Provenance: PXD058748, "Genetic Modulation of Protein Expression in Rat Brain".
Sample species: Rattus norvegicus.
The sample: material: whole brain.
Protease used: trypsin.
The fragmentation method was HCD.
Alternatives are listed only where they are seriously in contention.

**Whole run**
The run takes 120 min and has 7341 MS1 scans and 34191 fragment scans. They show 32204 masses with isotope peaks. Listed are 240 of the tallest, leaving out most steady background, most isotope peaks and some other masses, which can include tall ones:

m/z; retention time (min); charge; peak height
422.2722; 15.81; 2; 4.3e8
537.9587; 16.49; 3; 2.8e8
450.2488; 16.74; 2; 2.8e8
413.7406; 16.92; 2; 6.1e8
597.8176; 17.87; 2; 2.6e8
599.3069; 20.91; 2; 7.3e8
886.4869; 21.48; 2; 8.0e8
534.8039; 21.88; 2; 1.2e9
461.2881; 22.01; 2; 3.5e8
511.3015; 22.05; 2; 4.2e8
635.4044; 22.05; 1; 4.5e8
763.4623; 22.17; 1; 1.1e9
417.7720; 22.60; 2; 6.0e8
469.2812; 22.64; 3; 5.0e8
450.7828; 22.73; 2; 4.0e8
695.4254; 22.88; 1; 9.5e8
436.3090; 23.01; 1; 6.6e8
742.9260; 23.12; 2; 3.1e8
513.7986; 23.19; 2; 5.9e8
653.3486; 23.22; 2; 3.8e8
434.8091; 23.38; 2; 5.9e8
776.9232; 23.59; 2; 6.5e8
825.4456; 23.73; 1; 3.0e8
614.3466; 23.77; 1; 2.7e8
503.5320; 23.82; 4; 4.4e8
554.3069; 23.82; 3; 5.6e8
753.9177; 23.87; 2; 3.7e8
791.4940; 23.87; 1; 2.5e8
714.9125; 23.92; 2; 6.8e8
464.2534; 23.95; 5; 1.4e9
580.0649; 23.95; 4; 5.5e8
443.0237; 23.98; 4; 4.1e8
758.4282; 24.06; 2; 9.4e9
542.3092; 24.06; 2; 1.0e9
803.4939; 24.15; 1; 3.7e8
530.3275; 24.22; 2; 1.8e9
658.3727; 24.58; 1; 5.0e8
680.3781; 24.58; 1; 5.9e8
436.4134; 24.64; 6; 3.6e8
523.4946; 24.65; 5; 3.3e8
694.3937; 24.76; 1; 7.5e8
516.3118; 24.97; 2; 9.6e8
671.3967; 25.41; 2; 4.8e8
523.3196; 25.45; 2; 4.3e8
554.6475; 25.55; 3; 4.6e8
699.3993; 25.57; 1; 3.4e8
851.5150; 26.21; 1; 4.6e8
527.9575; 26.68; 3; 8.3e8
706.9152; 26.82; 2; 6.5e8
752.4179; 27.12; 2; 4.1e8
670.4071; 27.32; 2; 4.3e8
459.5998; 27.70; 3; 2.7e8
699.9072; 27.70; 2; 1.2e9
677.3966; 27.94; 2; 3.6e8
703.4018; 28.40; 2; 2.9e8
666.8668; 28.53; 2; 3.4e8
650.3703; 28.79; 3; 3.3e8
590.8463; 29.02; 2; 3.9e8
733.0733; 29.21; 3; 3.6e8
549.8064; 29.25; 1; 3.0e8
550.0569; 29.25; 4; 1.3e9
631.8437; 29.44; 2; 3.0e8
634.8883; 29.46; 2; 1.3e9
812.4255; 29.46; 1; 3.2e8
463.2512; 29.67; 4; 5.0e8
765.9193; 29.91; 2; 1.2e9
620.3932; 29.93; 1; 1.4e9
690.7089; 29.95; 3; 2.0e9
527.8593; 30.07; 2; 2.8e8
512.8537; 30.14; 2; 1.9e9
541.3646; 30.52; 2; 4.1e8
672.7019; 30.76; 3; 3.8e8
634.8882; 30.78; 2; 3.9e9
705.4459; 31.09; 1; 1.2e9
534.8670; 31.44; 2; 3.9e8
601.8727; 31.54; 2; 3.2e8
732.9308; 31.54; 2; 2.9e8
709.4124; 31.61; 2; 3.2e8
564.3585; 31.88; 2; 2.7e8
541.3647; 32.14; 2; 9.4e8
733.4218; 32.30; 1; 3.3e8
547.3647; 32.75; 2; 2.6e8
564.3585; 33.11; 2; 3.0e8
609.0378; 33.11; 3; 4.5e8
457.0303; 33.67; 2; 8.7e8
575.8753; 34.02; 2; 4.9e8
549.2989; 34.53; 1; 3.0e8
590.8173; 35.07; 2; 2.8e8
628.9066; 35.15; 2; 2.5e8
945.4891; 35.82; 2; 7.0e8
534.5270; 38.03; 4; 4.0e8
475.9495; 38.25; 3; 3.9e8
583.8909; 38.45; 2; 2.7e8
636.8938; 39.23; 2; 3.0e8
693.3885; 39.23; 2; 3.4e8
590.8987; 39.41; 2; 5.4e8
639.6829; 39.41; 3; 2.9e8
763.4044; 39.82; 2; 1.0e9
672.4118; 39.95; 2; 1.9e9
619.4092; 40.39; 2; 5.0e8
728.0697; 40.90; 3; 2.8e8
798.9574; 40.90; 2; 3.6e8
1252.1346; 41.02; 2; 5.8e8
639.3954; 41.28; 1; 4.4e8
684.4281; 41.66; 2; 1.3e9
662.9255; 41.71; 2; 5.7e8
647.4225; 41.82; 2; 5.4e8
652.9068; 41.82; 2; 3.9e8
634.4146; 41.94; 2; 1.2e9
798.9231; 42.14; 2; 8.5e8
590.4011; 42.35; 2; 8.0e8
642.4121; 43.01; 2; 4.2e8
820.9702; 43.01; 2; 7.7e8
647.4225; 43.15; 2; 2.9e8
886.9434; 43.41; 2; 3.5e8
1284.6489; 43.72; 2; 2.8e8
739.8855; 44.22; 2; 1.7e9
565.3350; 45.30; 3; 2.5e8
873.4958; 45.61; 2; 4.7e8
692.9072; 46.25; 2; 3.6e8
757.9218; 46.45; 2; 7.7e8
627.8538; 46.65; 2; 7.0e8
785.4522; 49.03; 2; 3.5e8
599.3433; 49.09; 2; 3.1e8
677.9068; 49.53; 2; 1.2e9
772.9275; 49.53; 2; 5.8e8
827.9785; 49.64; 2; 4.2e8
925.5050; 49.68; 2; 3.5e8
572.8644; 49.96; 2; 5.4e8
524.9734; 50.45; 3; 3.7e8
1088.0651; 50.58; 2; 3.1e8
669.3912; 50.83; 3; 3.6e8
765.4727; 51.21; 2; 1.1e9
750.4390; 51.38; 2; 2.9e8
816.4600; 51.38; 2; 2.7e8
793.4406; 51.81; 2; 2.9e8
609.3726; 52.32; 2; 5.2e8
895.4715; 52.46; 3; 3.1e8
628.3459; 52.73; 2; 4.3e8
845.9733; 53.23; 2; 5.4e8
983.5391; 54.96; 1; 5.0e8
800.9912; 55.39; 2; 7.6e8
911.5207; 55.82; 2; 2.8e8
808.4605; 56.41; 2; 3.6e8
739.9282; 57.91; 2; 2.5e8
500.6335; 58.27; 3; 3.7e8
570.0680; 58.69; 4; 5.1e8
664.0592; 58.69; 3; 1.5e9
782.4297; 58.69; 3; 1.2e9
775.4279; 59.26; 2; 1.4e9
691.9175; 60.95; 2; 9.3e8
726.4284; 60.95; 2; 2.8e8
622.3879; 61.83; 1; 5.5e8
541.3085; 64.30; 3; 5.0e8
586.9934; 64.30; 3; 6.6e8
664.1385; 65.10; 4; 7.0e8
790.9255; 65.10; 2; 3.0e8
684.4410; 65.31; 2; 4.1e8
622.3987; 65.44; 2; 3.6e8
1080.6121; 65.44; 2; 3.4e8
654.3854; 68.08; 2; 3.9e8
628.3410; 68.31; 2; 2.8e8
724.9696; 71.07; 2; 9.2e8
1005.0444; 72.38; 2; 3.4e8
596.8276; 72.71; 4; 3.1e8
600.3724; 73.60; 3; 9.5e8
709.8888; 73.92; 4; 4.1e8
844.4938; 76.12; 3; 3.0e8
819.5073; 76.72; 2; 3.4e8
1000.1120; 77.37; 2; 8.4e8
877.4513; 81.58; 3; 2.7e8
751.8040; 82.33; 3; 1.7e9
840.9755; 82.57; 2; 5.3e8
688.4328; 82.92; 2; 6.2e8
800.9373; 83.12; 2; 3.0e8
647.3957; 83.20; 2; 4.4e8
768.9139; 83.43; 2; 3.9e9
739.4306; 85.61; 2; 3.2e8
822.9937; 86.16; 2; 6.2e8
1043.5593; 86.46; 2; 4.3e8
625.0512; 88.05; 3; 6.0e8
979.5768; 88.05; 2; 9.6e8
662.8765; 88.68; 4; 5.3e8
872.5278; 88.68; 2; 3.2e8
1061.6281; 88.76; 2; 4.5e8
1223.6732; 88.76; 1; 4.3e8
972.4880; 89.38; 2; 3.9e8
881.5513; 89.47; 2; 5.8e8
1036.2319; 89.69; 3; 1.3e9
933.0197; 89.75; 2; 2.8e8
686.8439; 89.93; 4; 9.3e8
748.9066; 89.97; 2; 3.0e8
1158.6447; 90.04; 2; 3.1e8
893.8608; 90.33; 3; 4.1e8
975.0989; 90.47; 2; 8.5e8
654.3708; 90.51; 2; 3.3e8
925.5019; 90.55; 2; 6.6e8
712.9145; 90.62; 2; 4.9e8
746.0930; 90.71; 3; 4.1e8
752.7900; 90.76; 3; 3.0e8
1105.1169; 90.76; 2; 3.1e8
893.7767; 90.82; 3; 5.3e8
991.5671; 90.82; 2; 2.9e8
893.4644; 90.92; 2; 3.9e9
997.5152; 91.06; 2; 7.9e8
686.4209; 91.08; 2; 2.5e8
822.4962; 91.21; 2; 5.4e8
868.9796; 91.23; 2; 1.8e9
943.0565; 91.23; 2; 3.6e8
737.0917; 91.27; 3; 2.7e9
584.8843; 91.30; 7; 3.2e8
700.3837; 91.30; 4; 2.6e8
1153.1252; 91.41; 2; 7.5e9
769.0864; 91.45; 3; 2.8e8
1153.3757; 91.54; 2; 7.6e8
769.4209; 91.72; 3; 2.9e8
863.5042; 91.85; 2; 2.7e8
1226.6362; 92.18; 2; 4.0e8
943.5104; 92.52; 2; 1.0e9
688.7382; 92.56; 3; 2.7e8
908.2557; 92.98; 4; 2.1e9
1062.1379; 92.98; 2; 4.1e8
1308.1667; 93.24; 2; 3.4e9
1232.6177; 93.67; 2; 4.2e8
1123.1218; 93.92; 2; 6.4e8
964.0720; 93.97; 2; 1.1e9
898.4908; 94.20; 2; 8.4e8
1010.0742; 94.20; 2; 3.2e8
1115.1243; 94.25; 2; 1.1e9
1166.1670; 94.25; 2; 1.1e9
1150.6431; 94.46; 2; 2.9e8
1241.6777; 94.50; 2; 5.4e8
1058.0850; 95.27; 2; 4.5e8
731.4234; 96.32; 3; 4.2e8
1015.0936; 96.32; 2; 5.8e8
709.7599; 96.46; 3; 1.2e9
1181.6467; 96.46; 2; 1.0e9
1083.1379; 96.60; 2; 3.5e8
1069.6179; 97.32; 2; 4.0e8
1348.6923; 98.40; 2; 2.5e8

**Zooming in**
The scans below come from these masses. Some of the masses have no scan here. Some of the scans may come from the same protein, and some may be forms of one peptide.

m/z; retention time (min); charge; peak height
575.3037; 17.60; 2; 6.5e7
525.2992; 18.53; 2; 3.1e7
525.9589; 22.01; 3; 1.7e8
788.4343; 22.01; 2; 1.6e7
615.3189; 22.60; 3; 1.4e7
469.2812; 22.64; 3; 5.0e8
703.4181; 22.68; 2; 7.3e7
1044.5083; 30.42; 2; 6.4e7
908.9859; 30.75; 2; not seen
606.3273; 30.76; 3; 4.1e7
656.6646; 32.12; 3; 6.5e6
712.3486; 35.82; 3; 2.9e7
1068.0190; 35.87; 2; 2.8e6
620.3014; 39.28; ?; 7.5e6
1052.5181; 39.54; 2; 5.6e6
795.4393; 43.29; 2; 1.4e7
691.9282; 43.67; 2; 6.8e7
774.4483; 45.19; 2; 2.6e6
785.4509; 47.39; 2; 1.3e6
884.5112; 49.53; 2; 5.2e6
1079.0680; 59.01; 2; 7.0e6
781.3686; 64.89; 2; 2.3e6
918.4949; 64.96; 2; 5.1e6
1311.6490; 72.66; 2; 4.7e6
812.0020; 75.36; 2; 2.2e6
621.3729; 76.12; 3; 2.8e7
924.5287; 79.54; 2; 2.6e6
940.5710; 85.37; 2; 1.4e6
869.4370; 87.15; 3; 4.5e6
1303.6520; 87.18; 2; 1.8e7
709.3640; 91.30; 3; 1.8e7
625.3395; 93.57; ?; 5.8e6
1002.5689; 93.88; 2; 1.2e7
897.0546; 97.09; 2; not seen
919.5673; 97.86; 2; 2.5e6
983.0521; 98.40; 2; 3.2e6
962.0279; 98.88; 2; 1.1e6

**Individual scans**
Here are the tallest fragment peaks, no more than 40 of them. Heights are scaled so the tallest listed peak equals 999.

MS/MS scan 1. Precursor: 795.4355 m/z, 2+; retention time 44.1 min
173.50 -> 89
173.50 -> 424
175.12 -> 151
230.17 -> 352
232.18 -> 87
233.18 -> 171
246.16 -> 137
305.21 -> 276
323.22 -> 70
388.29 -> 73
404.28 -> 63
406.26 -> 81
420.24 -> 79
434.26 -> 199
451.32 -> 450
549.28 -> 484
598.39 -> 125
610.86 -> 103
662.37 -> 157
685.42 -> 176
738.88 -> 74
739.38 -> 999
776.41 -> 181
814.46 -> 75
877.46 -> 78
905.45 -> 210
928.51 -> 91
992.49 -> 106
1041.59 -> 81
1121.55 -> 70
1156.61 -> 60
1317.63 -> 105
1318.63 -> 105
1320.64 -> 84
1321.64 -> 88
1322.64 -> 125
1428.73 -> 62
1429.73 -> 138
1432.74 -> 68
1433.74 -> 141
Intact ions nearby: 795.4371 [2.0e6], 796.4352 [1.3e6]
Top hit: (+304.21)-EDLNTDFK(+304.21) - very high, 99%
Protein: Interleukin-1 receptor type 2 (Il1r2, P43303)
Peak assignments: y1 (451.32), y2 (598.39), y4 (814.46), y5 (928.51), y6 (1041.59), y7 (1156.61), b1 (434.26), b2 (549.28), b3 (662.37), b4 (776.41), b5 (877.46), b6 (992.49), b7-H2O (1121.55), a1 (406.26), intact tag (305.21)

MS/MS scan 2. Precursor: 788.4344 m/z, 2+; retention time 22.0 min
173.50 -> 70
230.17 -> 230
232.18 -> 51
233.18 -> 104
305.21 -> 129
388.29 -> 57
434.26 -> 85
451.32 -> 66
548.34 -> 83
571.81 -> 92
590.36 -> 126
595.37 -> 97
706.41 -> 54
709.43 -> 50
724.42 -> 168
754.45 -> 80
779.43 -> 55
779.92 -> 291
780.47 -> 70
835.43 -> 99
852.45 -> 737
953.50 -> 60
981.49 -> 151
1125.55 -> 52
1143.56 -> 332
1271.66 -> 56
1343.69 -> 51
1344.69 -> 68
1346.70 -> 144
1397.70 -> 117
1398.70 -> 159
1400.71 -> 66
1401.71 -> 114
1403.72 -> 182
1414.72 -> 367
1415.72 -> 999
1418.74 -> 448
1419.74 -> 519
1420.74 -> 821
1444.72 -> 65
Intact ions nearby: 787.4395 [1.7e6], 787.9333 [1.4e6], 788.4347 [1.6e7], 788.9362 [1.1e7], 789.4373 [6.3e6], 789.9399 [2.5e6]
Top hit: (+304.21)-ERFDESGK(+304.21) - very high, 99%
Protein: Tubulin polymerization-promoting protein family member 3 (Tppp3, Q5PPN5)
Peak assignments: y1 (451.32), y3 (595.37), y4 (724.42), y7^2+ (571.81), b1 (434.26), b2 (590.36), b4 (852.45), b5 (981.49), b7 (1125.55), y4-H2O (706.41), b4-NH3 (835.43), a3 (709.43), a5 (953.50), precursor-H2O^2+ (779.43), precursor-NH3^2+ (779.92), intact tag (305.21)

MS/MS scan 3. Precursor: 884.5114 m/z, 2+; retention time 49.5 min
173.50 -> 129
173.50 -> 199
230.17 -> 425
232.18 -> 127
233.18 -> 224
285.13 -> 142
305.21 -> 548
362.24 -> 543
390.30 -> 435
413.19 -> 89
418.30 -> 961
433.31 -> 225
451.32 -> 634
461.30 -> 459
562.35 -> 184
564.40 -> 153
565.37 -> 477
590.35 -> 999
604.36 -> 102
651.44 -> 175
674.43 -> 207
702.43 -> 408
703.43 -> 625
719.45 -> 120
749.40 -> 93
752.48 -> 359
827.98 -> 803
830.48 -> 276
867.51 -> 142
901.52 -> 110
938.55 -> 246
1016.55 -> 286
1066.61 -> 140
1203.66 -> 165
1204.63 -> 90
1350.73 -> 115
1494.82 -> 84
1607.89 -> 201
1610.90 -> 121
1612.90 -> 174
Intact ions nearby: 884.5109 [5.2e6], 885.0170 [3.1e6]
Top hit: (+304.21)-IFHQADTSLK(+304.21) - very high, 99%
Protein: Long-chain-fatty-acid--CoA ligase 6 (Acsl6, P33124)
Peak assignments: y1 (451.32), y2 (564.40), y3 (651.44), y4 (752.48), y5 (867.51), y6 (938.55), y7 (1066.61), y8 (1203.66), y9 (1350.73), b1 (418.30), b2 (565.37), b3 (702.43), b4 (830.48), b5 (901.52), b6 (1016.55), b8 (1204.63), y1-H2O (433.31), a1 (390.30), a3 (674.43), int. FH (285.13), int. FHQ (413.19), intact tag (305.21)

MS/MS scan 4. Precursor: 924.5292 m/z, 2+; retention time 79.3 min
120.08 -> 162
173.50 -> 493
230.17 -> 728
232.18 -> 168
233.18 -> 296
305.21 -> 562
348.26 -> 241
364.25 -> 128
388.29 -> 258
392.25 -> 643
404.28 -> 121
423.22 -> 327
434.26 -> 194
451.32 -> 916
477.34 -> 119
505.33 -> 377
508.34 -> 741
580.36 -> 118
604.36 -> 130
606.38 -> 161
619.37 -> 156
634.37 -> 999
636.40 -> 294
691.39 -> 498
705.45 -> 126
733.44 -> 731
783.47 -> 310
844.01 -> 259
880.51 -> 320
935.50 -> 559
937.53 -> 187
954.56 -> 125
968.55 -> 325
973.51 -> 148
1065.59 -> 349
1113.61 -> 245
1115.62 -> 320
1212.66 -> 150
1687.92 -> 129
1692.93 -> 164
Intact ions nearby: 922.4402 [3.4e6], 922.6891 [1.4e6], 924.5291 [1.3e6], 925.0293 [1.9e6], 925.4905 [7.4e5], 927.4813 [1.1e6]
Top hit: (+304.21)-SIEVFGQFQGK(+304.21) - very high, 99%
Protein: Complement component C9 (C9, Q62930)
Peak assignments: y1 (451.32), y2 (508.34), y3 (636.40), y4 (783.47), y6 (968.55), y7 (1115.62), b1 (392.25), b2 (505.33), b3 (634.37), b4 (733.44), b5 (880.51), b6 (937.53), b7 (1065.59), b8 (1212.66), y3-NH3 (619.37), a1 (364.25), a2 (477.34), a3 (606.38), a4 (705.45), immonium F (120.08), intact tag (305.21)

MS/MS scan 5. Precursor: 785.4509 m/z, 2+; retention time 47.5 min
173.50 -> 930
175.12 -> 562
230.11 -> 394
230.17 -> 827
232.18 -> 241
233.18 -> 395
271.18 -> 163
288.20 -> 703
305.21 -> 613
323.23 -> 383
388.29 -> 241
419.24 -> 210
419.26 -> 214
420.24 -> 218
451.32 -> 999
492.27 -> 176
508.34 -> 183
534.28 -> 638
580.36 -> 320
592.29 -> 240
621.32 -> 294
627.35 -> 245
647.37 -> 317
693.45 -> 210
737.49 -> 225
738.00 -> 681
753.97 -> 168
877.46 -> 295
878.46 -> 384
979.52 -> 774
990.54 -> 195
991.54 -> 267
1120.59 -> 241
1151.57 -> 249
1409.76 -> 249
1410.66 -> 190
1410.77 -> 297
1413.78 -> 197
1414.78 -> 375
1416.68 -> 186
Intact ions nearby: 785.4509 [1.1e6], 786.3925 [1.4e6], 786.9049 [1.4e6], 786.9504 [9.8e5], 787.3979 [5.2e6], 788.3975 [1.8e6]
Top hit: (+304.21)-NDLTEIEK(+304.21) - very high, 99%
Protein: Proteasome activator complex subunit 4 (Psme4, A0A0G2KAX0)
Peak assignments: y1 (451.32), y2 (580.36), y3 (693.45), b1 (419.26), b2 (534.28), b3 (647.37), b5 (877.46), b6 (990.54), intact tag (305.21)

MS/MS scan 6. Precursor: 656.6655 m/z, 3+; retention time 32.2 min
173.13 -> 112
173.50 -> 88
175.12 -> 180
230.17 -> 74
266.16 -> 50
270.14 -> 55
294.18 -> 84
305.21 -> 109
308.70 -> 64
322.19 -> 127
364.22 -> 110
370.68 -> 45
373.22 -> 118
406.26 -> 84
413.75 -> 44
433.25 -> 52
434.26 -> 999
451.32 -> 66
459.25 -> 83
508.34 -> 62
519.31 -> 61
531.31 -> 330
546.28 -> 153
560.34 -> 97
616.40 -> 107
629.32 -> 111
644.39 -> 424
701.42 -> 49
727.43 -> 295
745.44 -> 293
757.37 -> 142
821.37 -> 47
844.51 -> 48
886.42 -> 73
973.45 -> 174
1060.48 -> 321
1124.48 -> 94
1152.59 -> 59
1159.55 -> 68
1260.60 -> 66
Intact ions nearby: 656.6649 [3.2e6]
Top hit: (+304.21)-EPITVSSEQM(+15.99)SHFR - very high, 99%
Protein: Carbonic anhydrase 2 (Ca2, P27139)
Peak assignments: y1 (175.12), y2 (322.19), y3 (459.25), y4 (546.28), y6 (821.37), y9 (1124.48), b1 (434.26), b2 (531.31), b3 (644.39), b4 (745.44), b5 (844.51), y5-CH4SO (629.32), y6-CH4SO (757.37), y7-CH4SO (886.42), y8-CH4SO (973.45), y9-CH4SO (1060.48), y10-CH4SO (1159.55), y11-CH4SO (1260.60), b4-H2O (727.43), a1 (406.26), a3 (616.40), intact tag (305.21)

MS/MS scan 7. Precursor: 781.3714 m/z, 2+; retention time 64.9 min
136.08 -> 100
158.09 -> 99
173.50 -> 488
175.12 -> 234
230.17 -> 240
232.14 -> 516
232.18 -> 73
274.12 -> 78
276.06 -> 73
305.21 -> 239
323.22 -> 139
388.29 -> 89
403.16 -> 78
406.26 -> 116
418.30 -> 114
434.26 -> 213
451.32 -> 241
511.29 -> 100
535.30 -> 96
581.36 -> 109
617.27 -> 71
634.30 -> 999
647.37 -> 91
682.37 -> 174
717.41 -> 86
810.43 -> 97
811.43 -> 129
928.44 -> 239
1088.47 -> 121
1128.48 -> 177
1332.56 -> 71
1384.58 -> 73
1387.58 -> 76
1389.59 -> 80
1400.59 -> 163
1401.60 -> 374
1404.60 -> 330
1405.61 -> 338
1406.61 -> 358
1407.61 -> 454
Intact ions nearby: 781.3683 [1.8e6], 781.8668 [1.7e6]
Top hit: (+304.21)-ETFMDC(+57.02)LEGR - very high, 99%
Protein: Prothrombin (F2, P18292)
Peak assignments: y1 (175.12), y2 (232.14), y5 (634.30), y9 (1128.48), b1 (434.26), b2 (535.30), b3 (682.37), b5 (928.44), b6 (1088.47), y1-NH3 (158.09), y5-NH3 (617.27), a1 (406.26), int. C(+57.02)LE (403.16), intact tag (305.21)

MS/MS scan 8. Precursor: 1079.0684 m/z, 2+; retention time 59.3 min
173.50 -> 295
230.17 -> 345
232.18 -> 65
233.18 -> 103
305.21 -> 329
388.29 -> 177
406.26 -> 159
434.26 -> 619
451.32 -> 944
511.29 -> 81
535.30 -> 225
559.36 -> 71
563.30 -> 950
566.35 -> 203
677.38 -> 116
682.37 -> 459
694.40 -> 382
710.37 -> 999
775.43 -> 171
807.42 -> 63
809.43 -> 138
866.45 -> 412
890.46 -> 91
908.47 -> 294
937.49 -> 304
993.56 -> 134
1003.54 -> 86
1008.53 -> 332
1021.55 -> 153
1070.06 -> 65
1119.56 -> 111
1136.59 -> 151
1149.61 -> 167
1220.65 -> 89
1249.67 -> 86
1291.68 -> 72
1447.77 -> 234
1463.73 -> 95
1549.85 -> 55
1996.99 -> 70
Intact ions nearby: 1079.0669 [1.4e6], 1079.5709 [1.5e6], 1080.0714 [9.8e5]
Top hit: (+304.21)-EEFPTLQAAGDQDK(+304.21) - very high, 99%
Protein: Protein PRRC2A (Prrc2a, Q6MG48)
Peak assignments: y1 (451.32), y2 (566.35), y3 (694.40), y4 (809.43), y5 (866.45), y6 (937.49), y7 (1008.53), y8 (1136.59), y9 (1249.67), y11 (1447.77), b1 (434.26), b2 (563.30), b3 (710.37), b4 (807.42), b5 (908.47), b6 (1021.55), b7 (1149.61), b8 (1220.65), b9 (1291.68), b11 (1463.73), y3-NH3 (677.38), y8-NH3 (1119.56), b5-H2O (890.46), b6-H2O (1003.54), a1 (406.26), a2 (535.30), a3 (682.37), a6 (993.56), precursor-H2O^2+ (1070.06), int. PTLQA (511.29), intact tag (305.21)

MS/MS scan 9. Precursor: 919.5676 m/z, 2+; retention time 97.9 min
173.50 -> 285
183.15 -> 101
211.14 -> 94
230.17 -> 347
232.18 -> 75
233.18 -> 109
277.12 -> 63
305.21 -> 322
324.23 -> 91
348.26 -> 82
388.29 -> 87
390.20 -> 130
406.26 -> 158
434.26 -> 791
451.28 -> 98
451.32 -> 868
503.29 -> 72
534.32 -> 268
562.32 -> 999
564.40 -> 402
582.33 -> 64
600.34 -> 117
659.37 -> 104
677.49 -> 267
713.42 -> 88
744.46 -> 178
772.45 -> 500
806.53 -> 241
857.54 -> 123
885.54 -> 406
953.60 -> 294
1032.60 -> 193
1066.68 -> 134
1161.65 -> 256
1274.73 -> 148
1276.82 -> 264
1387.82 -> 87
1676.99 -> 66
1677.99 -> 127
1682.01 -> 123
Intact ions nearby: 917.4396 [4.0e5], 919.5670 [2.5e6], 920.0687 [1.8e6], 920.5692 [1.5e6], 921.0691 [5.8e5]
Top hit: (+304.21)-EQPLLFELLK(+304.21) - very high, 99%
Protein: Similar to RIKEN cDNA 1110055N21 (Predicted) (Ints5, A6HZX2)
Peak assignments: y1 (451.32), y2 (564.40), y3 (677.49), y4 (806.53), y5 (953.60), y6 (1066.68), y8 (1276.82), b1 (434.26), b2 (562.32), b3 (659.37), b4 (772.45), b5 (885.54), b6 (1032.60), b7 (1161.65), b8 (1274.73), b9 (1387.82), a1 (406.26), a2 (534.32), a4 (744.46), a5 (857.54), int. PL-CO (183.15), int. PL (211.14), int. FE (277.12), int. PLL (324.23), int. LFE (390.20), int. LLFE (503.29), int. PLLFE (600.34), int. PLLFEL (713.42), intact tag (305.21)

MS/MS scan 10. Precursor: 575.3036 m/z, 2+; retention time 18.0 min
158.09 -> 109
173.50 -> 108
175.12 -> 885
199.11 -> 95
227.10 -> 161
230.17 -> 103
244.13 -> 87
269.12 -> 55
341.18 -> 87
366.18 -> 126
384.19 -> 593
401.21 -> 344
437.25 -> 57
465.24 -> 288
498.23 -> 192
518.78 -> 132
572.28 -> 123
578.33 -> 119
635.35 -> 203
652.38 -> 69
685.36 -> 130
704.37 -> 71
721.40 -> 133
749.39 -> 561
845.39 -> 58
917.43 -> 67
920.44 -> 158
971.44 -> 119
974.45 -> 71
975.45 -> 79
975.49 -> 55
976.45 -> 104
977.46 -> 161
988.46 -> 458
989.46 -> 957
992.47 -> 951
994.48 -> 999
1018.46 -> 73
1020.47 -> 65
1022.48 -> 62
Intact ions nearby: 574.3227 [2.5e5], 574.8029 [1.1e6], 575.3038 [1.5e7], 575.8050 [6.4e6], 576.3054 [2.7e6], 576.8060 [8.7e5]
Top hit: (+304.21)-C(+57.02)LGNPER - very high, 98%
Protein: V-type proton ATPase catalytic subunit A (Atp6v1a, A0A1W2Q641)
Peak assignments: y1 (175.12), y3 (401.21), y5 (572.28), y6 (685.36), b1 (465.24), b2 (578.33), b3 (635.35), b4 (749.39), b6 (975.49), y1-NH3 (158.09), y3-NH3 (384.19), y4-NH3 (498.23), a1 (437.25), a4 (721.40), int. GNP (269.12)

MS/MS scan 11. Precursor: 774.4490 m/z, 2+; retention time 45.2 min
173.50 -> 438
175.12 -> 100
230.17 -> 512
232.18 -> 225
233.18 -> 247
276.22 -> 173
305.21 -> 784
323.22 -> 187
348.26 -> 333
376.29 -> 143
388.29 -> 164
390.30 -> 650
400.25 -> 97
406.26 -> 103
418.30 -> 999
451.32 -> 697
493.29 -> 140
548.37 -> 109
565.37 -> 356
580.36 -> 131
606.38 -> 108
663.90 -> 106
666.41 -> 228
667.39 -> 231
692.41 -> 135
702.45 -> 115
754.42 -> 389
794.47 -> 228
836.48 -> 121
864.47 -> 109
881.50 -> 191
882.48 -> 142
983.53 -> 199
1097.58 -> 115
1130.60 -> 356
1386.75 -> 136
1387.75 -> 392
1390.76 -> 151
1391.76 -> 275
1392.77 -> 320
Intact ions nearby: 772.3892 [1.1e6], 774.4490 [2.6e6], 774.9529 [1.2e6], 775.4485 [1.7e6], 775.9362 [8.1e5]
Top hit: (+304.21)-IFTQSSEK(+304.21) - very high, 99%
Protein: DCN1-like protein (Dcun1d1, A0A8I5ZYZ4)
Peak assignments: y1 (451.32), y2 (580.36), y3 (667.39), y4 (754.42), y5 (882.48), y6 (983.53), y7 (1130.60), b1 (418.30), b2 (565.37), b3 (666.41), b4 (794.47), b5 (881.50), b7 (1097.58), b5-NH3 (864.47), a1 (390.30), intact tag (305.21)

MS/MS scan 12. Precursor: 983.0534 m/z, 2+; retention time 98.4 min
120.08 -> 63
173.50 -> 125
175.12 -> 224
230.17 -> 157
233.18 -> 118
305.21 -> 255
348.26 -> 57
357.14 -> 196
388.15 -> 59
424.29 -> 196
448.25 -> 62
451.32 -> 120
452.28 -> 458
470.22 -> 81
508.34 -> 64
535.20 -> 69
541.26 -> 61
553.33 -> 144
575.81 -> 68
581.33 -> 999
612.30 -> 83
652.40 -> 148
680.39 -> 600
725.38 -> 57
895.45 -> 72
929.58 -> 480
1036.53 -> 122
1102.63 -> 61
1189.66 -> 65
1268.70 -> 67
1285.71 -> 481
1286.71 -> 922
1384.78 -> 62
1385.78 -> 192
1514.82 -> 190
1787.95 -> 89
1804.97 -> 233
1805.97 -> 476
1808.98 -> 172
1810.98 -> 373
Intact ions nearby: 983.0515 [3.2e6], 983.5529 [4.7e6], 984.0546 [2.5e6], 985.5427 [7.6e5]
Top hit: (+304.21)-FEVPSGDLAALLSSVR - high, 90%
Protein: Tyrosine 3-monooxygenase (Th, P04177)
Peak assignments: y1 (175.12), y4 (448.25), y9 (929.58), y13 (1285.71), y14 (1384.78), b1 (452.28), b2 (581.33), b3 (680.39), b7 (1036.53), a1 (424.29), a2 (553.33), a3 (652.40), int. PSGD (357.14), int. PSGDL (470.22), int. PSGDLA (541.26), immonium F (120.08), intact tag (305.21)

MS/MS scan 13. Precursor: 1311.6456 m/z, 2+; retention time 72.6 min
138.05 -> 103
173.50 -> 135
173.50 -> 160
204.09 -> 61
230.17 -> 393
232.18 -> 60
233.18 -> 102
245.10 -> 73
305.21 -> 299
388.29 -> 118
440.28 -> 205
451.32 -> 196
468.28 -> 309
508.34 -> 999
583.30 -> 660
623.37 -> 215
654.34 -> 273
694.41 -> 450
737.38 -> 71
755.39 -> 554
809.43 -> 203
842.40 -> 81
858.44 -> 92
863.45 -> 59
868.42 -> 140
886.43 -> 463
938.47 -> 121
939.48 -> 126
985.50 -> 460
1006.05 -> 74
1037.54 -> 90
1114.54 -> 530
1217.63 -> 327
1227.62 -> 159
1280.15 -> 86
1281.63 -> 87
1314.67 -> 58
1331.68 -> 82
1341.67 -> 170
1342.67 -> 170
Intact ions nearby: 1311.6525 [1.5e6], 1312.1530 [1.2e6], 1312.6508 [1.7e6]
Top hit: (+304.21)-YDATMVEINPM(+15.99)VEDADGK(+304.21) - very high, 99%
Protein: Succinate--CoA ligase [ADP-forming] subunit beta, mitochondrial (Sucla2, F1LM47)
Peak assignments: y1 (451.32), y2 (508.34), y3 (623.37), y4 (694.41), y5 (809.43), y6 (938.47), y7 (1037.54), y9 (1281.63), b1 (468.28), b2 (583.30), b3 (654.34), b4 (755.39), b5 (886.43), b6 (985.50), b7 (1114.54), b8 (1227.62), b9 (1341.67), y9-CH4SO (1217.63), y10-CH4SO (1331.68), b4-H2O (737.38), b5-H2O (868.42), a1 (440.28), a5 (858.44), int. PM(+15.99) (245.10), intact tag (305.21), y6 isotope (939.48), b9 isotope (1342.67)

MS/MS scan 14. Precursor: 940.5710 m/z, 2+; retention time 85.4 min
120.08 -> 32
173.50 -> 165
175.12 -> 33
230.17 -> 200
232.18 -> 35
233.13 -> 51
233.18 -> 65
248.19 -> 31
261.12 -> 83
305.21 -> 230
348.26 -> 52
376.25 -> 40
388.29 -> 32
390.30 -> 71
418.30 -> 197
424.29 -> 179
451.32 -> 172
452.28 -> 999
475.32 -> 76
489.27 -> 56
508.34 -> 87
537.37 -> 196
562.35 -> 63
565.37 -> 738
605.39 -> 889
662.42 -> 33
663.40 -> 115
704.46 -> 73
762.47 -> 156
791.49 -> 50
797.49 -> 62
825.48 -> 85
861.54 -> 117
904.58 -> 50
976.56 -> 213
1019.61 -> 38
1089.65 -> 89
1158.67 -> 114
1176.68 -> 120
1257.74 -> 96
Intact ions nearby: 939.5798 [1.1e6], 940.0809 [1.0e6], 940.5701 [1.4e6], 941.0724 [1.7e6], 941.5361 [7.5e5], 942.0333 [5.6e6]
Top hit: (+304.21)-LGSTVVDLSVPGK(+304.21) - very high, 99%
Protein: Threonylcarbamoyl-AMP synthase (Yrdc, Q499R4)
Peak assignments: y1 (451.32), y2 (508.34), y3 (605.39), y4 (704.46), y5 (791.49), y6 (904.58), y7 (1019.61), b1 (418.30), b2 (475.32), b3 (562.35), b4 (663.40), b5 (762.47), b6 (861.54), b7 (976.56), b8 (1089.65), b9 (1176.68), b9-H2O (1158.67), b10-H2O (1257.74), a1 (390.30), intact tag (305.21)

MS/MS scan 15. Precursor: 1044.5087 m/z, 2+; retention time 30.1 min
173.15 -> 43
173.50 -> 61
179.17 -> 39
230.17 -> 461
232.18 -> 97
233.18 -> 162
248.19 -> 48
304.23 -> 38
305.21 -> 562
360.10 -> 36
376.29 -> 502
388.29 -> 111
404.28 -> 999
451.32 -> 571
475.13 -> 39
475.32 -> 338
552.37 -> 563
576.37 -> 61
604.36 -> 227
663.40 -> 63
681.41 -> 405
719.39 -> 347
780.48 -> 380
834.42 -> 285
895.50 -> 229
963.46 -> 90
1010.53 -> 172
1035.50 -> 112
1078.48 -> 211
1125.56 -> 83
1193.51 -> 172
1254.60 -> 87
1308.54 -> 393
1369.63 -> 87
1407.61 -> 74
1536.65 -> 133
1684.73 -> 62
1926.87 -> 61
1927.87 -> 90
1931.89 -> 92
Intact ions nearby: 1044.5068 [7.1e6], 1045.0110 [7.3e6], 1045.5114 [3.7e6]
Top hit: (+304.21)-VAEDDEDDDVETK(+304.21) - very high, 99%
Protein: Prothymosin alpha (Ptma, P06302)
Peak assignments: y1 (451.32), y2 (552.37), y3 (681.41), y4 (780.48), y5 (895.50), y6 (1010.53), y7 (1125.56), y8 (1254.60), y9 (1369.63), y12 (1684.73), b1 (404.28), b2 (475.32), b3 (604.36), b4 (719.39), b5 (834.42), b6 (963.46), b7 (1078.48), b8 (1193.51), b9 (1308.54), b10 (1407.61), b11 (1536.65), y3-H2O (663.40), a1 (376.29), a3 (576.37), precursor-H2O^2+ (1035.50), int. EDD (360.10), int. DDED (475.13), intact tag (305.21)

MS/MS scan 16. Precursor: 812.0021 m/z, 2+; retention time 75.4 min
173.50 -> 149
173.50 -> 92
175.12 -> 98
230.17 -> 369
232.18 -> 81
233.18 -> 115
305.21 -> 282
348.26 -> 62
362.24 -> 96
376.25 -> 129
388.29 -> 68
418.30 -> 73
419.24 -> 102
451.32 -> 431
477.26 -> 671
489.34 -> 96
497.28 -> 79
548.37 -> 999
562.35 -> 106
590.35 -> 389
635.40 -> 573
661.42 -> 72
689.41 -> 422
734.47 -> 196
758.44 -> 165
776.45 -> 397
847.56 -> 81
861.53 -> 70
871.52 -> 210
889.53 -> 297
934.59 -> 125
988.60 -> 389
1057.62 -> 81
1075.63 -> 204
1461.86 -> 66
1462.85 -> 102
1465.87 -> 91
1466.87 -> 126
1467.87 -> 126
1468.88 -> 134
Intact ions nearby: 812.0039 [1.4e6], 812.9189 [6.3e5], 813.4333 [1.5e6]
Top hit: (+304.21)-GDIVSLVSPK(+304.21) - very high, 99%
Protein: Mitochondrial inner membrane protease subunit (Immp2l, A0ABK0L1N8)
Peak assignments: y1 (451.32), y2 (548.37), y3 (635.40), y4 (734.47), y5 (847.56), y6 (934.59), b1 (362.24), b2 (477.26), b3 (590.35), b4 (689.41), b5 (776.45), b6 (889.53), b7 (988.60), b8 (1075.63), b5-H2O (758.44), b6-H2O (871.52), b8-H2O (1057.62), a3 (562.35), a4 (661.42), a6 (861.53), intact tag (305.21)

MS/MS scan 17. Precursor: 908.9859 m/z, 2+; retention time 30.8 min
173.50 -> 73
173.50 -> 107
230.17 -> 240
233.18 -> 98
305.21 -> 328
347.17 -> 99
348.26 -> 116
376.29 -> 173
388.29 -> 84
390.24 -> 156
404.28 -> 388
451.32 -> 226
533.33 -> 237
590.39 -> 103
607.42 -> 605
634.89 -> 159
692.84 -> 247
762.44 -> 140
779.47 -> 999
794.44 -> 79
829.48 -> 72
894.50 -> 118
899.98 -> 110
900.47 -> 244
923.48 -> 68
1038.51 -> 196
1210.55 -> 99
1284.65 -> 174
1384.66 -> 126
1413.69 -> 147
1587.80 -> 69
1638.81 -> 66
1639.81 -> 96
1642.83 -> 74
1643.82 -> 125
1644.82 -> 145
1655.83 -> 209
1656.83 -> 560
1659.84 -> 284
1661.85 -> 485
Top hit: (+304.21)-VEFNEDGDRK(+304.21) - very high, 99%
Protein: Glutamate receptor ionotropic, NMDA 1 (Grin1, P35439)
Peak assignments: y1 (451.32), y2 (607.42), y4 (779.47), y5 (894.50), y8 (1284.65), y9 (1413.69), b1 (404.28), b2 (533.33), b4 (794.44), b5 (923.48), b6 (1038.51), b8 (1210.55), y2-NH3 (590.39), y4-NH3 (762.44), a1 (376.29), precursor-H2O^2+ (899.98), precursor-NH3^2+ (900.47), intact tag (305.21)

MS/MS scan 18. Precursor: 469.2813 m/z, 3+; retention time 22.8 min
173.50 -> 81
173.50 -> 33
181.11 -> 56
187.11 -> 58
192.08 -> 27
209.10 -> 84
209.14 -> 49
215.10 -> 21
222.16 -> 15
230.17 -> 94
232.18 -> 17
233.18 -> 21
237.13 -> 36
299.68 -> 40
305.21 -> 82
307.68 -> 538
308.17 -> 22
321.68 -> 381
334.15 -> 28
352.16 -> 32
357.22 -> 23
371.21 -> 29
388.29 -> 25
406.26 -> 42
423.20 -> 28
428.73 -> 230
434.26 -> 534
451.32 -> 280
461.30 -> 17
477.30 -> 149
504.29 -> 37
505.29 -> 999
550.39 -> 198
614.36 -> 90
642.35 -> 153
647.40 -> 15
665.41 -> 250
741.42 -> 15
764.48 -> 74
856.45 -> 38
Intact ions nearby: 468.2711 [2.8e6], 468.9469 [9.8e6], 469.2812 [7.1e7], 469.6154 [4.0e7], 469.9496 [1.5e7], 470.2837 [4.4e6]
Top hit: (+304.21)-EAHVDVK(+304.21) - very high, 99%
Protein: Succinate--CoA ligase [ADP-forming] subunit beta, mitochondrial (Sucla2, F1LM47)
Peak assignments: y1 (451.32), y2 (550.39), y3 (665.41), y4 (764.48), b1 (434.26), b2 (505.29), b3 (642.35), b3^2+ (321.68), b4 (741.42), b4^2+ (371.21), b5 (856.45), b5^2+ (428.73), y3-H2O (647.40), a1 (406.26), a2 (477.30), a3 (614.36), int. AH-CO (181.11), int. VD-CO (187.11), int. AH (209.10), int. HV-CO (209.14), int. VD (215.10), int. HV (237.13), int. AHV (308.17), int. HVD (352.16), int. AHVD (423.20), intact tag (305.21)

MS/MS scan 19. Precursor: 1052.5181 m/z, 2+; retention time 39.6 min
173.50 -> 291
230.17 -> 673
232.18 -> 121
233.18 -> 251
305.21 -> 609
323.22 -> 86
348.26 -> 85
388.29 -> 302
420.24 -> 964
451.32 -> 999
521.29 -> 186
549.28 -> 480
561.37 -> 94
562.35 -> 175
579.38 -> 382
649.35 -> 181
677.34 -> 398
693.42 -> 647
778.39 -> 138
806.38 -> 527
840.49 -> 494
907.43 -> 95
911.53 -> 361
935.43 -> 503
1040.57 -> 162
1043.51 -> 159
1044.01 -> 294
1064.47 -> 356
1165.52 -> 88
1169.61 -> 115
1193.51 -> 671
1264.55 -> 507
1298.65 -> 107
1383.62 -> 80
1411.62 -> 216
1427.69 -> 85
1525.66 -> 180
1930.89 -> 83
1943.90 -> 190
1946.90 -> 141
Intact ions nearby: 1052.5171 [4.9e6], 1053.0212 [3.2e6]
Top hit: (+304.21)-DEQEEEEAFNQK(+304.21) - very high, 99%
Protein: Voltage-dependent R-type calcium channel subunit alpha-1E (Cacna1e, Q07652)
Peak assignments: y1 (451.32), y2 (579.38), y3 (693.42), y4 (840.49), y5 (911.53), y6 (1040.57), y7 (1169.61), y8 (1298.65), y9 (1427.69), b1 (420.24), b2 (549.28), b3 (677.34), b4 (806.38), b5 (935.43), b6 (1064.47), b7 (1193.51), b8 (1264.55), b9 (1411.62), b10 (1525.66), y2-H2O (561.37), y2-NH3 (562.35), a2 (521.29), a3 (649.35), a4 (778.39), a5 (907.43), a7 (1165.52), a9 (1383.62), precursor-H2O^2+ (1043.51), precursor-NH3^2+ (1044.01), intact tag (305.21)

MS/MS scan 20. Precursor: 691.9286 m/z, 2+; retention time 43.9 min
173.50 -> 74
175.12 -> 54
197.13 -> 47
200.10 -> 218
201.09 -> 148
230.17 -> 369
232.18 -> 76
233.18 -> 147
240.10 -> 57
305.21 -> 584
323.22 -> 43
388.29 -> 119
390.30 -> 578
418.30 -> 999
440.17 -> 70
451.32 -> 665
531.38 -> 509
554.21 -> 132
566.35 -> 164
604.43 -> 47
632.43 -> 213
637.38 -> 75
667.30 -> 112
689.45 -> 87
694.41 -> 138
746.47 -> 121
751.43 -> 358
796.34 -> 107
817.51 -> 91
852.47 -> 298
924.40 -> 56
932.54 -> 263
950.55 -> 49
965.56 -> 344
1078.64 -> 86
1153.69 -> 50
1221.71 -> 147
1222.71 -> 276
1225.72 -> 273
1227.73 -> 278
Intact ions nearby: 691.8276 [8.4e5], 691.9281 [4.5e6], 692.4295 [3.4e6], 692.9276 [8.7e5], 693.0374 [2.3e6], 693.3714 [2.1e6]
Top hit: (+304.21)-ILTGGADK(+304.21) - very high, 99%
Protein: Pre-mRNA-processing factor 19 (Prpf19, Q9JMJ4)
Peak assignments: y1 (451.32), y2 (566.35), y3 (637.38), y4 (694.41), y5 (751.43), y6 (852.47), y7 (965.56), b1 (418.30), b2 (531.38), b3 (632.43), b4 (689.45), b5 (746.47), b6 (817.51), b7 (932.54), a1 (390.30), a3 (604.43), intact tag (305.21)

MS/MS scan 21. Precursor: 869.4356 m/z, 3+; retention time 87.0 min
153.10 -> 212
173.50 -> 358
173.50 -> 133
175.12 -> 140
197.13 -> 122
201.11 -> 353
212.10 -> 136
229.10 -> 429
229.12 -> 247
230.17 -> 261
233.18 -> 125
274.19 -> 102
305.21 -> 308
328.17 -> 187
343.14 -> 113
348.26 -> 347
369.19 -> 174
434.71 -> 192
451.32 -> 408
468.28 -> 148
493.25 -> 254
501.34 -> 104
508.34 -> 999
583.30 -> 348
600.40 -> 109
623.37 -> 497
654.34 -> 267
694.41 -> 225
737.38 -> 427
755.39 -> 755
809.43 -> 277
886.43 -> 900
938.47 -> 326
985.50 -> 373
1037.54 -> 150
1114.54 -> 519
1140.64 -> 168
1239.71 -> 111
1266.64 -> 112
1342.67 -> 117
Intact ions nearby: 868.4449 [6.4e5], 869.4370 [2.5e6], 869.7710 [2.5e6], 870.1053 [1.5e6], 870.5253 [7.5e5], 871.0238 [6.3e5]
Compared with scan 13, the neutral mass is about 15.99 Da lighter. The peaks in common include scan 13's b7, y1, y2, y3, y4, y5, y6 and y7.
Top hit: (+304.21)-YDATMVEINPMVEDADGK(+304.21) - very high, 99%
Protein: Succinate--CoA ligase [ADP-forming] subunit beta, mitochondrial (Sucla2, F1LM47)
Peak assignments: y1 (451.32), y2 (508.34), y3 (623.37), y4 (694.41), y5 (809.43), y6 (938.47), y7 (1037.54), b1 (468.28), b2 (583.30), b3 (654.34), b4 (755.39), b5 (886.43), b6 (985.50), b7 (1114.54), b4-H2O (737.38), int. PM-CO (201.11), int. NP (212.10), int. PM (229.10), int. VE (229.12), int. PMV (328.17), int. NPM (343.14), intact tag (305.21)

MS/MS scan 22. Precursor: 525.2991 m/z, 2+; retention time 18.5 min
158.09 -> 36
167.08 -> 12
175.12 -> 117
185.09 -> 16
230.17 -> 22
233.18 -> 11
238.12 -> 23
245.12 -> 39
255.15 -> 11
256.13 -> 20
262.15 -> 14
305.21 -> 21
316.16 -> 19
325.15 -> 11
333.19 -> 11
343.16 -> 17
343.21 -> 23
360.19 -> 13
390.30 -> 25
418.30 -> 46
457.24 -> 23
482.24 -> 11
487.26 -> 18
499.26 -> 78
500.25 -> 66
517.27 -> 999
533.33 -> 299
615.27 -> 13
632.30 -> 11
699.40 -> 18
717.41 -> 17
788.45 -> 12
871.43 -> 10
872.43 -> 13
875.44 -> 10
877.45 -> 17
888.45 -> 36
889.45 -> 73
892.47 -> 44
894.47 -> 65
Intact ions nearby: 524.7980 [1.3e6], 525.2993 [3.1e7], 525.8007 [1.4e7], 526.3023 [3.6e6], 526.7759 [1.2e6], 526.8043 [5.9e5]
Top hit: (+304.21)-IDPSASR - very high, 99%
Protein: mitogen-activated protein kinase kinase (Map2k4, A0ABK0L269)
Peak assignments: y1 (175.12), y2 (262.15), y3 (333.19), y5 (517.27), y6 (632.30), b1 (418.30), b2 (533.33), b4 (717.41), b5 (788.45), y1-NH3 (158.09), y2-NH3 (245.12), y3-NH3 (316.16), y5-H2O (499.26), y5-NH3 (500.25), y6-NH3 (615.27), b4-H2O (699.40), a1 (390.30), int. PS-H2O (167.08), int. PS (185.09), int. PSA-H2O (238.12), int. PSA (256.13), int. PSAS (343.16), intact tag (305.21)

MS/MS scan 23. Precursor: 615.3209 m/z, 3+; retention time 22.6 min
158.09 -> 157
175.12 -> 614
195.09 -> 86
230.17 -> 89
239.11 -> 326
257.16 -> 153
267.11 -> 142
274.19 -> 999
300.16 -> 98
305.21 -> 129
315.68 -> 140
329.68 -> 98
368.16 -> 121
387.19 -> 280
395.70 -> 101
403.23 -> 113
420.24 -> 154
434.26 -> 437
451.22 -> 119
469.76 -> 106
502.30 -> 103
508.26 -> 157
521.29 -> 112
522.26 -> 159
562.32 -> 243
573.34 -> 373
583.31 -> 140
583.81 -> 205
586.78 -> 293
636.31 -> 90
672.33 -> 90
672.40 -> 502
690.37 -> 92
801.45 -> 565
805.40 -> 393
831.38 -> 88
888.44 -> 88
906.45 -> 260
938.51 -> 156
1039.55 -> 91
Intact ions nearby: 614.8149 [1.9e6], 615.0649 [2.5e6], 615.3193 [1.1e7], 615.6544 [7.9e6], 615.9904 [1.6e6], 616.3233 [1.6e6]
Top hit: (+304.21)-EQQDTHEVAVEVR - very high, 99%
Protein: Protocadherin Fat 2 (Fat2, O88277)
Peak assignments: y1 (175.12), y2 (274.19), y3 (403.23), y4 (502.30), y5 (573.34), y6 (672.40), y7 (801.45), y8 (938.51), y8^2+ (469.76), y9 (1039.55), b1 (434.26), b2 (562.32), b3 (690.37), b4 (805.40), b5 (906.45), b6^2+ (522.26), b7^2+ (586.78), b8^2+ (636.31), y1-NH3 (158.09), y2-NH3 (257.16), b5-H2O (888.44), int. TH (239.11), int. HE (267.11), int. EVA (300.16), int. THE (368.16), intact tag (305.21)

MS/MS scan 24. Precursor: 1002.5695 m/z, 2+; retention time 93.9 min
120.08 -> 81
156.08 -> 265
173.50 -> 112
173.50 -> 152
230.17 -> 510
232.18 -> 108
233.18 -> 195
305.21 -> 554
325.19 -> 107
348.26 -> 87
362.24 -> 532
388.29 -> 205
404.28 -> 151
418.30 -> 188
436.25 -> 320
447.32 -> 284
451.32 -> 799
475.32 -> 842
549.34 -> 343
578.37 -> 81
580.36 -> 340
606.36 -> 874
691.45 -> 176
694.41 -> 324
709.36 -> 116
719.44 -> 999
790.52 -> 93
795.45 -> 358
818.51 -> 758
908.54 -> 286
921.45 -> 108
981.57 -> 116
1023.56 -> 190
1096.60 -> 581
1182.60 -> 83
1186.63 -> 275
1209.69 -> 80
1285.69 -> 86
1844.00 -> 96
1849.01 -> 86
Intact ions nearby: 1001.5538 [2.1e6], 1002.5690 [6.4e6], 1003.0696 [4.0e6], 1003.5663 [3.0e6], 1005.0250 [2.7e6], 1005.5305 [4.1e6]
Top hit: (+304.21)-GIMLVYDITNEK(+304.21) - very high, 99%
Protein: Ras-related protein Rab-8B (Rab8b, P70550) (or a close relative)
Peak assignments: y1 (451.32), y2 (580.36), y3 (694.41), y4 (795.45), y5 (908.54), y6 (1023.56), y7 (1186.63), y8 (1285.69), b1 (362.24), b2 (475.32), b3 (606.36), b4 (719.44), b5 (818.51), b6 (981.57), b7 (1096.60), b8 (1209.69), a2 (447.32), a3 (578.37), a4 (691.45), a5 (790.52), intact tag (305.21)

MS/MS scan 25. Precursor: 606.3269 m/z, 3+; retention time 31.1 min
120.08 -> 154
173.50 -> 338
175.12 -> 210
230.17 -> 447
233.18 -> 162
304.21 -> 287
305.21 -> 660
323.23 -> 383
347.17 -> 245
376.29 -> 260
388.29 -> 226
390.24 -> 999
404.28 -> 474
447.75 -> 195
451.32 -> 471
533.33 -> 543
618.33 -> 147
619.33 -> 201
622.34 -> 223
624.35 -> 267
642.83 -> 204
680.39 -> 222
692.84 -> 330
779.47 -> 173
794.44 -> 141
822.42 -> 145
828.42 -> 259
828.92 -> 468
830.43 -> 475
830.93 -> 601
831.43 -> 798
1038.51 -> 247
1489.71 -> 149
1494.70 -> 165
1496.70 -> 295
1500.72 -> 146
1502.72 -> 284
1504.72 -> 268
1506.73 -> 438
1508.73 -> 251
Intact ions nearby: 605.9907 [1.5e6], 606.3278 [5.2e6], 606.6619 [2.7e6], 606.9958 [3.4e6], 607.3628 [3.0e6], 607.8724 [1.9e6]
Same neutral mass as scan 17, at another charge and at about the same time. Recurring here: that scan's b1, b2, b4, b6, y1 and y4.
Top hit: (+304.21)-VEFNEDGDRK(+304.21) - very high, 99%
Protein: Glutamate receptor ionotropic, NMDA 1 (Grin1, P35439)
Peak assignments: y1 (451.32), y2^2+ (304.21), y4 (779.47), y4^2+ (390.24), y5^2+ (447.75), y8^2+ (642.83), b1 (404.28), b2 (533.33), b3 (680.39), b4 (794.44), b6 (1038.51), a1 (376.29), immonium F (120.08), intact tag (305.21)

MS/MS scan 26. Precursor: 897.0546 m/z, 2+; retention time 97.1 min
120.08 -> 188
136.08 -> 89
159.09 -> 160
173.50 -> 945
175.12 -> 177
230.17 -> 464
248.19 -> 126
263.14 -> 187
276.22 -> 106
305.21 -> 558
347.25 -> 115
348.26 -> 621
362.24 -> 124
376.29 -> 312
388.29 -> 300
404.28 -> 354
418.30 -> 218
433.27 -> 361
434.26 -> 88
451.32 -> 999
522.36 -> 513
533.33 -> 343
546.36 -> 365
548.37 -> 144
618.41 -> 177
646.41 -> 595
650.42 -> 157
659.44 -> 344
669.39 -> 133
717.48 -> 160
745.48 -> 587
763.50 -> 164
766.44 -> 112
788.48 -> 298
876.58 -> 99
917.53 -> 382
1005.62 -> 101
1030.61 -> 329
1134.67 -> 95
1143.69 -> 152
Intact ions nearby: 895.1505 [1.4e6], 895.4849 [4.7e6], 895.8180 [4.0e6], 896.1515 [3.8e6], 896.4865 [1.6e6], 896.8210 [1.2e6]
Top hit: (+304.21)-GALIEELLQAK(+304.21) - very high, 99%
Protein: Cingulin-like 1 (Cgnl1, A0ABK0LKA5)
Peak assignments: y1 (451.32), y2 (522.36), y3 (650.42), y4 (763.50), y5 (876.58), y6 (1005.62), y7 (1134.67), b1 (362.24), b2 (433.27), b3 (546.36), b4 (659.44), b5 (788.48), b6 (917.53), b7 (1030.61), b8 (1143.69), intact tag (305.21)

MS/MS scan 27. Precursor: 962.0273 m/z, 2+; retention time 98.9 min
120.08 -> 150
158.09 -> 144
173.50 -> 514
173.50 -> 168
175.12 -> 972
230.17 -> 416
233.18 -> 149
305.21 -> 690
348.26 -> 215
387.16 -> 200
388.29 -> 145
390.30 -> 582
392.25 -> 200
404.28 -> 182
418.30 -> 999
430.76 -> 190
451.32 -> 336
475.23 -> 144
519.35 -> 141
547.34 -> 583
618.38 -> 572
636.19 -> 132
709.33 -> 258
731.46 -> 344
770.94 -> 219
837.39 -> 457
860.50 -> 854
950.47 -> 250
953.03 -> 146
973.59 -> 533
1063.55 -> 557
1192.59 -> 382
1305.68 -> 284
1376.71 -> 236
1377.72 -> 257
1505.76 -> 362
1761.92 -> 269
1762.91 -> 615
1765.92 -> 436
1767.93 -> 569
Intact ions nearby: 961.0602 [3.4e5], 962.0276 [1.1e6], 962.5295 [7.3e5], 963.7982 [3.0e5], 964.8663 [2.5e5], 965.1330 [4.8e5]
Top hit: (+304.21)-IEALELLGASFANDR - very high, 99%
Protein: Protein fem-1 homolog B (Fem1b, P0C6P7)
Peak assignments: y1 (175.12), y4 (475.23), y6 (709.33), y8 (837.39), y9 (950.47), y10 (1063.55), y11 (1192.59), y12 (1305.68), y13 (1376.71), y14 (1505.76), b1 (418.30), b2 (547.34), b3 (618.38), b4 (731.46), b5 (860.50), b6 (973.59), y1-NH3 (158.09), y3-NH3 (387.16), a1 (390.30), a2 (519.35), precursor-H2O^2+ (953.03), immonium F (120.08), intact tag (305.21), y13 isotope (1377.72)

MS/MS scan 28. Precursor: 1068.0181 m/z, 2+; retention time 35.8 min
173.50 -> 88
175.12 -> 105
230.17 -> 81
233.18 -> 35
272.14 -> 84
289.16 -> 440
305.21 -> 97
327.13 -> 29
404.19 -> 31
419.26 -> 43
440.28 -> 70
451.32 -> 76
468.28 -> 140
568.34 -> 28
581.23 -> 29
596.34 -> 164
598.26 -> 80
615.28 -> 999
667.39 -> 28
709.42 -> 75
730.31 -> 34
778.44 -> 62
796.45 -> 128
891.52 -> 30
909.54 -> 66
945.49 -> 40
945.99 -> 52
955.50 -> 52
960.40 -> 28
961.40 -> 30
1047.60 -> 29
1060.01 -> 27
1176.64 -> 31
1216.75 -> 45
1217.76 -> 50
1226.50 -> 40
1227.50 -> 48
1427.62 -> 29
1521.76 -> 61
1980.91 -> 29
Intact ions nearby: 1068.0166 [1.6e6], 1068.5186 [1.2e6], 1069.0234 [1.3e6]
Top hit: (+304.21)-YQLSIHETEDPNDNR - very high, 99%
Protein: Sodium/potassium-transporting ATPase subunit alpha-3 (Atp1a3, P06687)
Peak assignments: y1 (175.12), y2 (289.16), y3 (404.19), y5 (615.28), y6 (730.31), y8 (960.40), y10 (1226.50), b1 (468.28), b2 (596.34), b3 (709.42), b4 (796.45), b5 (909.54), y2-NH3 (272.14), y5-NH3 (598.26), b4-H2O (778.44), b5-H2O (891.52), a1 (440.28), a2 (568.34), int. DPN (327.13), intact tag (305.21), y8 isotope (961.40), y10 isotope (1227.50)

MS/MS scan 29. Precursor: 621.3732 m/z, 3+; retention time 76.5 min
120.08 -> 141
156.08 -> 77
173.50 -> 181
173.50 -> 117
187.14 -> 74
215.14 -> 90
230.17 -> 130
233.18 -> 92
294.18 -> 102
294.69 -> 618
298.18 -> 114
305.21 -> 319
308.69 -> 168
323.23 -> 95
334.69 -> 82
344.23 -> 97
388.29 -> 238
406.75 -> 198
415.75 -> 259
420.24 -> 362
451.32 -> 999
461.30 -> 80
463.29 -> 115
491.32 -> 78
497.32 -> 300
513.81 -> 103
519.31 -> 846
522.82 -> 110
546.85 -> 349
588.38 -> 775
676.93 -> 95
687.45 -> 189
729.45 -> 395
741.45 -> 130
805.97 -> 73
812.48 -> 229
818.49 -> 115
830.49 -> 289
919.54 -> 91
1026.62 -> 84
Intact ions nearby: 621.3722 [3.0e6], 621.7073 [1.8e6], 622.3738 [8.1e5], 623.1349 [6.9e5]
Top hit: (+304.21)-DVPLTLTMVHK(+304.21) - very high, 99%
Protein: Corticosteroid-binding globulin (Serpina6, P31211)
Peak assignments: y1 (451.32), y2 (588.38), y2^2+ (294.69), y3 (687.45), y3^2+ (344.23), y4 (818.49), y5 (919.54), b1 (420.24), b2 (519.31), b4 (729.45), b5 (830.49), b5-H2O (812.48), b7-H2O (1026.62), a2 (491.32), int. LT-CO (187.14), int. LT (215.14), intact tag (305.21)

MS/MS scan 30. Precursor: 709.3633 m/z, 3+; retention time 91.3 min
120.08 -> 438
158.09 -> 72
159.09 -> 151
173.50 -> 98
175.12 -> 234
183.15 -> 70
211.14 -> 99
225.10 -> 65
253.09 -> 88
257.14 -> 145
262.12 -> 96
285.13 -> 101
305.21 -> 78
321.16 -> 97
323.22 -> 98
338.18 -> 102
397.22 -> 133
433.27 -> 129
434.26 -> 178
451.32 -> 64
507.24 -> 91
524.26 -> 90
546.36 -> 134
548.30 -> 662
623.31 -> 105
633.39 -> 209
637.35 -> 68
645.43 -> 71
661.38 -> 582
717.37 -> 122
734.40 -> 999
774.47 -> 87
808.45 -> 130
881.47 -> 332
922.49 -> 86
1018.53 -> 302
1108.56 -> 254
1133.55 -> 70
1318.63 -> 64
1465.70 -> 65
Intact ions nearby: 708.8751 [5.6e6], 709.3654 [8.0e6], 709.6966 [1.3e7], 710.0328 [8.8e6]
Top hit: (+304.21)-ENIFNADHFPLWYR - very high, 99%
Protein: Voltage-dependent calcium channel subunit alpha-2/delta-3 (Cacna2d3, Q8CFG5)
Peak assignments: y1 (175.12), y2 (338.18), y3 (524.26), y4 (637.35), y5 (734.40), y6 (881.47), y7 (1018.53), y8 (1133.55), y10 (1318.63), y11 (1465.70), b1 (434.26), b2 (548.30), b3 (661.38), b4 (808.45), b5 (922.49), b7 (1108.56), b8^2+ (623.31), y1-NH3 (158.09), y2-NH3 (321.16), y3-NH3 (507.24), y5-NH3 (717.37), a3 (633.39), int. PL-CO (183.15), int. PL (211.14), int. DH-CO (225.10), int. DH (253.09), int. HF-CO (257.14), int. FN (262.12), int. HF (285.13), int. PLW (397.22), immonium F (120.08), immonium W (159.09), intact tag (305.21)

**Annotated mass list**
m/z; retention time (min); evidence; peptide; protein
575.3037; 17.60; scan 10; (+304.21)-C(+57.02)LGNPER; Atp6v1a
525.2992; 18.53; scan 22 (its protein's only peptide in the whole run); (+304.21)-IDPSASR; Map2k4 (rests on one peptide)
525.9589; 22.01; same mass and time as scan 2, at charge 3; (+304.21)-ERFDESGK(+304.21); Tppp3
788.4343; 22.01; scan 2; (+304.21)-ERFDESGK(+304.21); Tppp3
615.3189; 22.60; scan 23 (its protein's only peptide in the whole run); (+304.21)-EQQDTHEVAVEVR; Fat2 (rests on one peptide)
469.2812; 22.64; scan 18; (+304.21)-EAHVDVK(+304.21); Sucla2
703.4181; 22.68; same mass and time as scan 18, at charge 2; (+304.21)-EAHVDVK(+304.21); Sucla2
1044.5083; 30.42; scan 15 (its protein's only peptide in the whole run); (+304.21)-VAEDDEDDDVETK(+304.21); Ptma (rests on one peptide)
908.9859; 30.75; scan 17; (+304.21)-VEFNEDGDRK(+304.21); Grin1
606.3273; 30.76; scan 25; (+304.21)-VEFNEDGDRK(+304.21); Grin1
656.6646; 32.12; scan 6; (+304.21)-EPITVSSEQM(+15.99)SHFR; Ca2
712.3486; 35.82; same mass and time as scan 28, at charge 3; (+304.21)-YQLSIHETEDPNDNR; Atp1a3
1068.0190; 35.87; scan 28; (+304.21)-YQLSIHETEDPNDNR; Atp1a3
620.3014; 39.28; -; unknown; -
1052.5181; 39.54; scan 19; (+304.21)-DEQEEEEAFNQK(+304.21); Cacna1e
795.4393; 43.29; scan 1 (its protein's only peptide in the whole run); (+304.21)-EDLNTDFK(+304.21); Il1r2 (rests on one peptide)
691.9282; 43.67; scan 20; (+304.21)-ILTGGADK(+304.21); Prpf19
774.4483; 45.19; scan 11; (+304.21)-IFTQSSEK(+304.21); Dcun1d1
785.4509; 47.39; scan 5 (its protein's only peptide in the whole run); (+304.21)-NDLTEIEK(+304.21); Psme4 (rests on one peptide)
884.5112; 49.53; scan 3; (+304.21)-IFHQADTSLK(+304.21); Acsl6
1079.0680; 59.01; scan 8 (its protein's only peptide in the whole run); (+304.21)-EEFPTLQAAGDQDK(+304.21); Prrc2a (rests on one peptide)
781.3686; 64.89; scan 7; (+304.21)-ETFMDC(+57.02)LEGR; F2
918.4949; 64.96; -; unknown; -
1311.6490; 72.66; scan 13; (+304.21)-YDATMVEINPM(+15.99)VEDADGK(+304.21); Sucla2
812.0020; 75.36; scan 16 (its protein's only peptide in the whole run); (+304.21)-GDIVSLVSPK(+304.21); Immp2l (rests on one peptide)
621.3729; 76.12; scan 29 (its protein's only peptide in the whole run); (+304.21)-DVPLTLTMVHK(+304.21); Serpina6 (rests on one peptide)
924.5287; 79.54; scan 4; (+304.21)-SIEVFGQFQGK(+304.21); C9
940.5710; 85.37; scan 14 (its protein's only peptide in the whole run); (+304.21)-LGSTVVDLSVPGK(+304.21); Yrdc (rests on one peptide)
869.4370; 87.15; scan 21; (+304.21)-YDATMVEINPMVEDADGK(+304.21); Sucla2
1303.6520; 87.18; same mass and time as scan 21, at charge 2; (+304.21)-YDATMVEINPMVEDADGK(+304.21); Sucla2
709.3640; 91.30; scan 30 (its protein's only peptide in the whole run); (+304.21)-ENIFNADHFPLWYR; Cacna2d3 (rests on one peptide)
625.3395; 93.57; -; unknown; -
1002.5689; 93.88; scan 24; (+304.21)-GIMLVYDITNEK(+304.21); Rab8b (or a close relative)
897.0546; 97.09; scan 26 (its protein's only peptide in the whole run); (+304.21)-GALIEELLQAK(+304.21); Cgnl1 (rests on one peptide)
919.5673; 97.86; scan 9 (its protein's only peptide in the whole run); (+304.21)-EQPLLFELLK(+304.21); Ints5 (rests on one peptide)
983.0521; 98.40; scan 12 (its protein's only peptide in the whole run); (+304.21)-FEVPSGDLAALLSSVR; Th (rests on one peptide)
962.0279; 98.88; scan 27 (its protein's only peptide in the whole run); (+304.21)-IEALELLGASFANDR; Fem1b (rests on one peptide)

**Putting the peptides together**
- Scans 13, 18 and 21: 2 peptides of Succinate--CoA ligase [ADP-forming] subunit beta, mitochondrial (Sucla2, F1LM47). These scans cover residues 235-252 and 437-443 of its 448 residues.